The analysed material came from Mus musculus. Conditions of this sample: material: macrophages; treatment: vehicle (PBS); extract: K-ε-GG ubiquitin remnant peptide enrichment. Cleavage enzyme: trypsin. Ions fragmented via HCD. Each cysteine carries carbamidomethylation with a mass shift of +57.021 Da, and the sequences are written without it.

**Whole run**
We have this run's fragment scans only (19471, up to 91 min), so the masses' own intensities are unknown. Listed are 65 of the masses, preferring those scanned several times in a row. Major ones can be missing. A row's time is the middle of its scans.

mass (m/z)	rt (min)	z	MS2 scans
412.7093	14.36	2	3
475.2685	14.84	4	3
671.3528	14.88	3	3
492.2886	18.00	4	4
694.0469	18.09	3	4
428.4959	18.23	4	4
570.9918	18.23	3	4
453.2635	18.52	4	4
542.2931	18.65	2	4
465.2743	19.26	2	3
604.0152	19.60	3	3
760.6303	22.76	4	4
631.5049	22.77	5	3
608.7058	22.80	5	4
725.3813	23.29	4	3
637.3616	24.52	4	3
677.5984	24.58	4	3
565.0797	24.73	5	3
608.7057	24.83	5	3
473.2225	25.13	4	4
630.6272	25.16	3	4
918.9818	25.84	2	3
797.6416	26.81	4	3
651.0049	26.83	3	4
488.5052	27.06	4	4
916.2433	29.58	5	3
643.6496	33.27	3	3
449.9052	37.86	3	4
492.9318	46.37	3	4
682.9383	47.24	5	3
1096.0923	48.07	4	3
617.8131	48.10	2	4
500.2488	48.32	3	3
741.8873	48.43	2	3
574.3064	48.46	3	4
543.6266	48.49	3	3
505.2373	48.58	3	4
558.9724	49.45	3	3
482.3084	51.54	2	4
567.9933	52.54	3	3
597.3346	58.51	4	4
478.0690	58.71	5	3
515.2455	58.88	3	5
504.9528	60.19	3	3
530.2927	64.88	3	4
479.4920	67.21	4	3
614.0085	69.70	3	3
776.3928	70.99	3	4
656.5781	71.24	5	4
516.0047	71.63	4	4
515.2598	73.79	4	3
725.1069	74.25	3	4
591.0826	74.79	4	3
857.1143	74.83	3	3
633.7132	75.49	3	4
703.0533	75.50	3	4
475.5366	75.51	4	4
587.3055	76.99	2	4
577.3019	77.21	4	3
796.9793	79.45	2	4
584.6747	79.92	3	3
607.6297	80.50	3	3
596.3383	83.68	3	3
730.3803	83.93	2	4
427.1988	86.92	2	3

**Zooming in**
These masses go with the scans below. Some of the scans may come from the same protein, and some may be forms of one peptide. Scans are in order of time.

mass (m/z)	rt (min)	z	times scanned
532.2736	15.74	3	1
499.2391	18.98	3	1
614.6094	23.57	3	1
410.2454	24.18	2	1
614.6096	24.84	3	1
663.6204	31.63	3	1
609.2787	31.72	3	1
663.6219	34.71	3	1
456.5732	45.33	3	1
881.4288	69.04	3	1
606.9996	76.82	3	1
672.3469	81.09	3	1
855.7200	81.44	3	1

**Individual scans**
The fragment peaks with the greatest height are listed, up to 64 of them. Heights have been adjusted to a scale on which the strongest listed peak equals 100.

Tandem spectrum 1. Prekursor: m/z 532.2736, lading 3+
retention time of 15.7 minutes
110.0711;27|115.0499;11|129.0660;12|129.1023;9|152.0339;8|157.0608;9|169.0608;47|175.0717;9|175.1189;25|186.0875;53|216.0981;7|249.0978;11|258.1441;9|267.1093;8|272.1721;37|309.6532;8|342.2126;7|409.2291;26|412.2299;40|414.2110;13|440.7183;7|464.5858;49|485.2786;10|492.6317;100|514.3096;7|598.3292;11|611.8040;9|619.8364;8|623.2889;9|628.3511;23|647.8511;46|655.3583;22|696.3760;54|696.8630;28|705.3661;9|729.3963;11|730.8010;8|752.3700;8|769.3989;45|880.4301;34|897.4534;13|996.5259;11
Annotation: 110.0711 is imm H | 129.1023 is y1-H2O | 169.0608 is b2-NH3 | 186.0875 is b2 | 258.1441 is y2-NH3 | 342.2126 is int K(gg)V | 412.2299 is y3 | 414.2110 is int GNK(gg) | 440.7183 is y8-NH3(2+) | 598.3292 is y5 | 619.8364 is y10(2+) | 655.3583 is y6 | 696.8630 is y12-NH3(2+) | 705.3661 is y12(2+) | 752.3700 is y7-NH3 | 769.3989 is y7 | 880.4301 is y8-NH3 | 897.4534 is y8 | 996.5259 is y9
Likeliest peptide: GQGNK(gg)VQNGSVHQK - 0.99
Protein: YTH domain-containing family protein 2 (Ythdf2, Q91YT7)

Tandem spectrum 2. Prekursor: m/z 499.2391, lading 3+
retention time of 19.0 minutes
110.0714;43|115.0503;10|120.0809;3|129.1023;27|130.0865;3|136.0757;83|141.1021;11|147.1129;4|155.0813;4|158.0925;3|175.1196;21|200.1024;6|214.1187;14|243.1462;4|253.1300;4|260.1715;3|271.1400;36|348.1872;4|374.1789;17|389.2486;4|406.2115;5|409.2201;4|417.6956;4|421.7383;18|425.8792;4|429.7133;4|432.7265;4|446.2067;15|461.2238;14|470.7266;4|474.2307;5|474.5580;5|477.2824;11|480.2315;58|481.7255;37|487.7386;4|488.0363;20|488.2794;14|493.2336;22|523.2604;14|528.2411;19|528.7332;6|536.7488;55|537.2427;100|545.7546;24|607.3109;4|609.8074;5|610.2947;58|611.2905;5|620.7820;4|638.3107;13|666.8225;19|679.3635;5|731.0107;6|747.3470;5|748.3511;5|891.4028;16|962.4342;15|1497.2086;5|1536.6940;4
Annotation: 110.0714 is imm H | 120.0809 is imm F | 136.0757 is imm Y | 158.0925 is y1-NH3 | 175.1196 is y1 | 200.1024 is int QA | 253.1300 is y4-H2O(2+) | 374.1789 is y6(2+) | 406.2115 is b2 | 409.2201 is y3 | 417.6956 is y7(2+) | 446.2067 is y8(2+) | 481.7255 is y9(2+) | 493.2336 is precursor-H2O(3+) | 523.2604 is y4 | 536.7488 is y10-H2O(2+) | 537.2427 is y10-NH3(2+) | 545.7546 is y10(2+) | 610.2947 is y5 | 666.8225 is y11(2+) | 747.3470 is y6 | 748.3511 is precursor(2+) | 891.4028 is y8 | 962.4342 is y9
Likeliest peptide: YK(gg)QAGSHSNSFR - 0.99
Protein: Receptor-type tyrosine-protein phosphatase alpha (Ptpra, P18052)

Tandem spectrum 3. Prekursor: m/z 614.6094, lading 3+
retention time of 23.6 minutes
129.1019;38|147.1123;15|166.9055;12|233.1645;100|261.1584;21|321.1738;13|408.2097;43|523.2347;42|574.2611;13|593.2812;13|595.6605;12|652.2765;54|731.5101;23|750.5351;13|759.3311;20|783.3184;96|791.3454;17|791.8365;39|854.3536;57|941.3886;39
Annotation: 129.1019 is y1-H2O | 147.1123 is y1 | 233.1645 is a2 | 261.1584 is b2 | 321.1738 is y3 | 408.2097 is y4 | 523.2347 is y5 | 652.2765 is y6 | 759.3311 is y13-CH4SO(2+) | 783.3184 is y7 | 791.3454 is y13(2+) | 854.3536 is y8 | 941.3886 is y9
Likeliest peptide: FLK(gg)HM(ox)NSAMEDSSSK - 0.99
Protein: Lysosomal-associated transmembrane protein 5 (Laptm5, Q61168)

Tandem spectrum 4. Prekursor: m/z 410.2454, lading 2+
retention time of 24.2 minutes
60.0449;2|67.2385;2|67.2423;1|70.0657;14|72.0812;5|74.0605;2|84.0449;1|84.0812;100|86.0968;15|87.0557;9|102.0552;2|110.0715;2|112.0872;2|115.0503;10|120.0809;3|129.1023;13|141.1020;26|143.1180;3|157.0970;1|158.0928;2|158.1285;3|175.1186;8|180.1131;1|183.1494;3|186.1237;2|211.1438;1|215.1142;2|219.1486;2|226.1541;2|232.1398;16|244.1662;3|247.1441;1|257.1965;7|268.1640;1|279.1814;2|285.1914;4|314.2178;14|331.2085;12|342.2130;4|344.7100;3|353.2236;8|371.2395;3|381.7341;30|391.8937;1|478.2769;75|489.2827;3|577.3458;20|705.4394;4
Annotation: none
Likeliest peptide: no peptide assigned

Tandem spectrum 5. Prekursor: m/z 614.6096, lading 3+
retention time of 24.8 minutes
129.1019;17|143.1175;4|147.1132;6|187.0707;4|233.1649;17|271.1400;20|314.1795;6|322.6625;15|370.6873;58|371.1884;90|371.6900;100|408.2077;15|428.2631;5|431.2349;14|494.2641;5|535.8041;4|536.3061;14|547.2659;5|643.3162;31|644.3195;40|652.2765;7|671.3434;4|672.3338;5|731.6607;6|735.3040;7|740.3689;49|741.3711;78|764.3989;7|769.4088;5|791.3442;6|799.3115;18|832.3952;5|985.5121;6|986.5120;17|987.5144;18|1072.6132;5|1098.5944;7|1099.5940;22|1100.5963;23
Same precursor as scan 3. A modification may sit on another residue here, which would move the fragments between the two sites. The peaks in common include that scan's y1, y4 and y6.
Annotation: 129.1019 is y1-H2O | 147.1132 is y1 | 233.1649 is a2 | 408.2077 is y4 | 652.2765 is y6 | 799.3115 is y7
Likeliest peptide: FLK(gg)HMNSAM(ox)EDSSSK - 0.85
Protein: Lysosomal-associated transmembrane protein 5 (Laptm5, Q61168)

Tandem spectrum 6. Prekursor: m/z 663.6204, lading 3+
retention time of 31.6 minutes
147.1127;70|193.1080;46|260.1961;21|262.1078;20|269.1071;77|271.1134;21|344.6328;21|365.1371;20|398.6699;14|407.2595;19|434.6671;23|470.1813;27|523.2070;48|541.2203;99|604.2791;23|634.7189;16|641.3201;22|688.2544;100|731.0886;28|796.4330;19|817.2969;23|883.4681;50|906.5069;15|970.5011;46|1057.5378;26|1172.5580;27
Annotation: 147.1127 is y1 | 260.1961 is y2 | 262.1078 is b5-H2O(2+) | 269.1071 is b2 | 271.1134 is b5(2+) | 344.6328 is b6(2+) | 365.1371 is b3-H2O | 407.2595 is y3 | 470.1813 is b4 | 523.2070 is b5-H2O | 541.2203 is b5 | 688.2544 is b6 | 796.4330 is y5 | 817.2969 is b7 | 883.4681 is y6 | 906.5069 is y7-CH4SO | 970.5011 is y7 | 1057.5378 is y8 | 1172.5580 is y9
Likeliest peptide: HMNSAM(ox)EDSSSK(gg)M(ox)FLK - 0.99
Protein: Lysosomal-associated transmembrane protein 5 (Laptm5, Q61168)

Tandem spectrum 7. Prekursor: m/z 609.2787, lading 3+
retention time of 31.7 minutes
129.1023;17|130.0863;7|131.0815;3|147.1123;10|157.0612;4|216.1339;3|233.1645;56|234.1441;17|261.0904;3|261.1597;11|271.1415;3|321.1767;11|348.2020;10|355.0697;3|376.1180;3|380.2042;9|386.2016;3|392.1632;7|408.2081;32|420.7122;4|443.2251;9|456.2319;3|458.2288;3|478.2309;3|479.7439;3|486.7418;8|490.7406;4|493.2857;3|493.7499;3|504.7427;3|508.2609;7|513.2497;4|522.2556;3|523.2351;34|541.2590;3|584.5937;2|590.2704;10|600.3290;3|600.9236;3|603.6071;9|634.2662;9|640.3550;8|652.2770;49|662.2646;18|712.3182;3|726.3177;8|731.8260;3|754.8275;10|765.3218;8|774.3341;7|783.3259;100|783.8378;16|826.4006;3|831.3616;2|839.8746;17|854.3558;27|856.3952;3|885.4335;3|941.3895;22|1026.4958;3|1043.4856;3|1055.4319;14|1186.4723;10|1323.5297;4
Relative to scan 3, this peptide measures about 15.99 Da lighter. Shared peaks include scan 3's y1, y3, y4, y5, y6, y7, y8 and y9.
Annotation: 129.1023 is y1-H2O | 130.0863 is y1-NH3 | 147.1123 is y1 | 216.1339 is y2-H2O | 233.1645 is a2 | 234.1441 is y2 | 261.0904 is int ME | 261.1597 is b2 | 321.1767 is y3 | 376.1180 is int MED | 380.2042 is int K(gg)H | 386.2016 is b5(2+) | 392.1632 is y7(2+) | 408.2081 is y4 | 443.2251 is b6(2+) | 478.2309 is b7-NH3(2+) | 486.7418 is b7(2+) | 493.2857 is int LK(gg)H | 513.2497 is b8-H2O(2+) | 522.2556 is b8(2+) | 523.2351 is y5 | 603.6071 is precursor-NH3(3+) | 634.2662 is y6-H2O | 640.3550 is b4 | 652.2770 is y6 | 662.2646 is y12(2+) | 774.3341 is y13-H2O(2+) | 783.3259 is y7 | 831.3616 is b14-H2O(2+) | 839.8746 is y14(2+) | 854.3558 is y8 | 885.4335 is b6 | 941.3895 is y9 | 1055.4319 is y10 | 1186.4723 is y11 | 1323.5297 is y12
Likeliest peptide: FLK(gg)HMNSAMEDSSSK - 0.99
Protein: Lysosomal-associated transmembrane protein 5 (Laptm5, Q61168)

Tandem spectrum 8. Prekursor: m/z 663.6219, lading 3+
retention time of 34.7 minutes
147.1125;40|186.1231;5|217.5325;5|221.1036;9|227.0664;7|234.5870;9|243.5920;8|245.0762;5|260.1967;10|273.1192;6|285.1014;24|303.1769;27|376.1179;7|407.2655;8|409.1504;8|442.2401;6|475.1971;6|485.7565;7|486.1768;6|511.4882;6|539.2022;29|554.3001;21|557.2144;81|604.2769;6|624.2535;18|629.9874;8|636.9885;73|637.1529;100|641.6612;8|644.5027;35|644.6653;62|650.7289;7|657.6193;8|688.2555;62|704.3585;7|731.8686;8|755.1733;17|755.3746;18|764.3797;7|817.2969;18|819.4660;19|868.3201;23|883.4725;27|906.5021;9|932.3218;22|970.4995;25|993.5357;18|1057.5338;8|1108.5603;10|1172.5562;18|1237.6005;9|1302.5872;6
Same precursor as scan 6, but 3 min later. A modification may sit on another residue here, which would move the fragments between the two sites. Recurring here: that scan's b7, y1, y2, y3, y6, y7, y8 and y9.
Annotation: 147.1125 is y1 | 221.1036 is b2-CH4SO | 227.0664 is int ED-H2O | 234.5870 is b4-H2O(2+) | 243.5920 is b4(2+) | 245.0762 is int ED | 260.1967 is y2 | 273.1192 is int NSA | 285.1014 is b2 | 376.1179 is int MED | 407.2655 is y3 | 409.1504 is b7(2+) | 442.2401 is y6(2+) | 485.7565 is y7(2+) | 486.1768 is b4 | 539.2022 is b5-H2O | 554.3001 is y4 | 557.2144 is b5 | 624.2535 is b6-CH4SO | 657.6193 is precursor-H2O(3+) | 688.2555 is b6 | 817.2969 is b7 | 868.3201 is b8-CH4SO | 883.4725 is y6 | 906.5021 is y7-CH4SO | 932.3218 is b8 | 970.4995 is y7 | 993.5357 is y8-CH4SO | 1057.5338 is y8 | 1108.5603 is y9-CH4SO | 1172.5562 is y9 | 1237.6005 is y10-CH4SO
Likeliest peptide: HM(ox)NSAMEDSSSK(gg)M(ox)FLK - 0.99
Protein: Lysosomal-associated transmembrane protein 5 (Laptm5, Q61168)

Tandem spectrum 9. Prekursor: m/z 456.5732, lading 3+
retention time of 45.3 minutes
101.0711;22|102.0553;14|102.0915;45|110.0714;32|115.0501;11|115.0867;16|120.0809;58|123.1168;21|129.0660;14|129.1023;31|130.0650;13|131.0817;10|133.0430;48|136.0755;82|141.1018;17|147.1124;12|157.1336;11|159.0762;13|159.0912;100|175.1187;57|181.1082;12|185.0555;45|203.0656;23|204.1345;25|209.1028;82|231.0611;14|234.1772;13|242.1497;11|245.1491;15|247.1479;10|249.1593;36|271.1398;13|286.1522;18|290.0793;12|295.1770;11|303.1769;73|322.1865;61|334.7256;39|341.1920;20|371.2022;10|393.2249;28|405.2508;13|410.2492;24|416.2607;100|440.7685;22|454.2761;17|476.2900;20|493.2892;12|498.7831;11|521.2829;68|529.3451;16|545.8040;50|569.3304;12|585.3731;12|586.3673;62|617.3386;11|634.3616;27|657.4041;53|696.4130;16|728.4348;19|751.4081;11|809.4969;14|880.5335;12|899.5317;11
Annotation: 110.0714 is imm H | 129.1023 is y1-H2O | 147.1124 is y1 | 159.0912 is imm W | 203.0656 is a2 | 204.1345 is y2 | 231.0611 is b2 | 341.1920 is y3 | 405.2508 is y6(2+) | 440.7685 is y7(2+) | 454.2761 is y4 | 476.2900 is y8(2+) | 569.3304 is y9(2+) | 696.4130 is y5 | 809.4969 is y6 | 880.5335 is y7
Likeliest peptide: DDWAALK(gg)LHGK - 0.99
Protein: NAD-dependent protein deacetylase sirtuin-7 (Sirt7, Q8BKJ9)

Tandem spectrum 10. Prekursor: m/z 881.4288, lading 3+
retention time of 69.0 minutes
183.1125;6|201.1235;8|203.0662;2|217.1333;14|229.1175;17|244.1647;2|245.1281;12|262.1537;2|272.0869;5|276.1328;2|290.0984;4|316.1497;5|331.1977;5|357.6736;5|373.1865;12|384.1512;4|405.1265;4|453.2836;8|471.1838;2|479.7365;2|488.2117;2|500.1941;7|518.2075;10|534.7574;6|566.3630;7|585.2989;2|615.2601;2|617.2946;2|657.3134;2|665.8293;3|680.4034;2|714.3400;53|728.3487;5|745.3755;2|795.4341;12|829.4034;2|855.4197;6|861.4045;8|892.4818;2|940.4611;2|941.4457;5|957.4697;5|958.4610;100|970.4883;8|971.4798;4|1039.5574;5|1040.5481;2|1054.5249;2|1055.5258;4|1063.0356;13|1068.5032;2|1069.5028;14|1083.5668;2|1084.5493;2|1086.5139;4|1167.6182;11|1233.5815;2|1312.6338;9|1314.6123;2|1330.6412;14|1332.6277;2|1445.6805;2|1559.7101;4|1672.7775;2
Annotation: 201.1235 is a2 | 203.0662 is int DS | 217.1333 is int PF-CO | 229.1175 is b2 | 244.1647 is y2 | 245.1281 is int PF | 272.0869 is int DSS-H2O | 276.1328 is int FQ | 290.0984 is int DSS | 316.1497 is b3 | 331.1977 is y3 | 357.6736 is y7(2+) | 373.1865 is int PFQ | 384.1512 is int PGND | 405.1265 is int DSSD | 453.2836 is int PLK(gg) | 471.1838 is int PGNDS | 479.7365 is y9(2+) | 488.2117 is int DPFQ | 500.1941 is b5-H2O | 518.2075 is b5 | 534.7574 is y10-H2O(2+) | 566.3630 is int PLK(gg)L | 585.2989 is int K(gg)LND | 615.2601 is b6 | 657.3134 is y12-NH3(2+) | 665.8293 is y12(2+) | 680.4034 is int PLK(gg)LN | 714.3400 is y7 | 728.3487 is b7 | 795.4341 is int PLK(gg)LND | 861.4045 is y8 | 958.4610 is y9 | 970.4883 is b8 | 1054.5249 is y18-NH3(2+) | 1063.0356 is y18(2+) | 1068.5032 is y10-H2O | 1083.5668 is b9 | 1086.5139 is y10 | 1233.5815 is y11 | 1312.6338 is b11 | 1330.6412 is y12 | 1559.7101 is y14
Likeliest peptide: LDSSDPLK(gg)LNDPFQPFPGNDSPK - 0.99
Protein: Epidermal growth factor receptor substrate 15 (Eps15, P42567)

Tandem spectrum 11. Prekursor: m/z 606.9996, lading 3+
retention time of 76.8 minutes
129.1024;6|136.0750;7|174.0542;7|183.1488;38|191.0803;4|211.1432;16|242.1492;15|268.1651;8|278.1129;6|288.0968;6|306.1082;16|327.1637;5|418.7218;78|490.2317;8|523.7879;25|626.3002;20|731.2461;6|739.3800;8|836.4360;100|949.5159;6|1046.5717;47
Annotation: none
Likeliest peptide: no confident match

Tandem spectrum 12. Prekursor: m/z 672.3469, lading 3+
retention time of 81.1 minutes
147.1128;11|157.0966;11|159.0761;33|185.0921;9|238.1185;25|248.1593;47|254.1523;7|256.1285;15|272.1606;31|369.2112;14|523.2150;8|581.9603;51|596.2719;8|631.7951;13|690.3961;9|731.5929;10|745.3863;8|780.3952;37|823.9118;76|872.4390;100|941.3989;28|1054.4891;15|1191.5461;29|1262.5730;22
Annotation: 147.1128 is y1 | 157.0966 is int PS-CO | 159.0761 is b2 | 185.0921 is int PS | 238.1185 is int PSA-H2O | 248.1593 is y2 | 254.1523 is b3-H2O | 256.1285 is int PSA | 272.1606 is b3 | 369.2112 is b4 | 523.2150 is y4 | 581.9603 is y15(3+) | 596.2719 is y9(2+) | 631.7951 is y10(2+) | 780.3952 is y13(2+) | 823.9118 is y14(2+) | 872.4390 is y15(2+) | 941.3989 is y7 | 1054.4891 is y8 | 1191.5461 is y9 | 1262.5730 is y10
Likeliest peptide: TGLPSALLAHIW(diox)SLCDTK - 0.85
Protein: Epidermal growth factor receptor substrate 15 (Eps15, P42567)

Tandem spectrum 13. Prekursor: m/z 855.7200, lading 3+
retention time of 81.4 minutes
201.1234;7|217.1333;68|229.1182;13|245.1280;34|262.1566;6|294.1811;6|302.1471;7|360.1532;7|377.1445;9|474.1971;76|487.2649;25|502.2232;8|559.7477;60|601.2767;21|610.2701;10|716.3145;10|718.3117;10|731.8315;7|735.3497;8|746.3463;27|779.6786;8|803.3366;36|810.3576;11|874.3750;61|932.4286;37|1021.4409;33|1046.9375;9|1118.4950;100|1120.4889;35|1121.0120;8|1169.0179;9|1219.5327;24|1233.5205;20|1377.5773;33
Annotation: 201.1234 is a2 | 217.1333 is int PF-CO | 229.1182 is b2 | 245.1280 is int PF | 294.1811 is y2 | 302.1471 is int PFG | 360.1532 is int DPF | 377.1445 is int FGGD | 474.1971 is int PFGGD | 487.2649 is int PFK(gg) | 502.2232 is y8-H2O(2+) | 559.7477 is y9(2+) | 601.2767 is y4 | 716.3145 is y5 | 746.3463 is int PFK(gg)GSD | 779.6786 is y20(3+) | 803.3366 is y6 | 810.3576 is y13(2+) | 874.3750 is y7 | 932.4286 is y15(2+) | 1021.4409 is y8 | 1118.4950 is y9 | 1120.4889 is y19(2+) | 1169.0179 is y20(2+) | 1233.5205 is y10 | 1377.5773 is y12
Likeliest peptide: IDPFGGDPFK(gg)GSDPFASDCFFK - 0.99
Protein: Epidermal growth factor receptor substrate 15 (Eps15, P42567)

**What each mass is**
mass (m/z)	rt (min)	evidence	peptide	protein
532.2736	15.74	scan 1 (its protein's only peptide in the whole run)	GQGNK(gg)VQNGSVHQK	Ythdf2 (rests on one peptide)
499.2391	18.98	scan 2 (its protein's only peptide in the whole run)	YK(gg)QAGSHSNSFR	Ptpra (rests on one peptide)
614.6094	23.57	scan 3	FLK(gg)HM(ox)NSAMEDSSSK	Laptm5
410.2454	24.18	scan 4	unlabelled	-
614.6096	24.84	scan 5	FLK(gg)HMNSAM(ox)EDSSSK	Laptm5
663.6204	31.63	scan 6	HMNSAM(ox)EDSSSK(gg)M(ox)FLK	Laptm5
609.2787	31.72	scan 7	FLK(gg)HMNSAMEDSSSK	Laptm5
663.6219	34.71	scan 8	HM(ox)NSAMEDSSSK(gg)M(ox)FLK	Laptm5
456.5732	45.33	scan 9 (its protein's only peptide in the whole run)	DDWAALK(gg)LHGK	Sirt7 (rests on one peptide)
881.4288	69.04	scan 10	LDSSDPLK(gg)LNDPFQPFPGNDSPK	Eps15
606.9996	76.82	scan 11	unlabelled	-
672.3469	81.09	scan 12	TGLPSALLAHIW(diox)SLCDTK	Eps15
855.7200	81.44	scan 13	IDPFGGDPFK(gg)GSDPFASDCFFK	Eps15

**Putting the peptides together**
- Scans 3, 5, 6, 7 and 8: 2 peptides of Lysosomal-associated transmembrane protein 5 (Laptm5, Q61168). These scans cover residues 214-232 of its 261 residues.
- Scans 10, 12 and 13: 3 peptides of Epidermal growth factor receptor substrate 15 (Eps15, P42567). These scans cover residues 255-272, 639-660 and 796-818 of its 897 residues.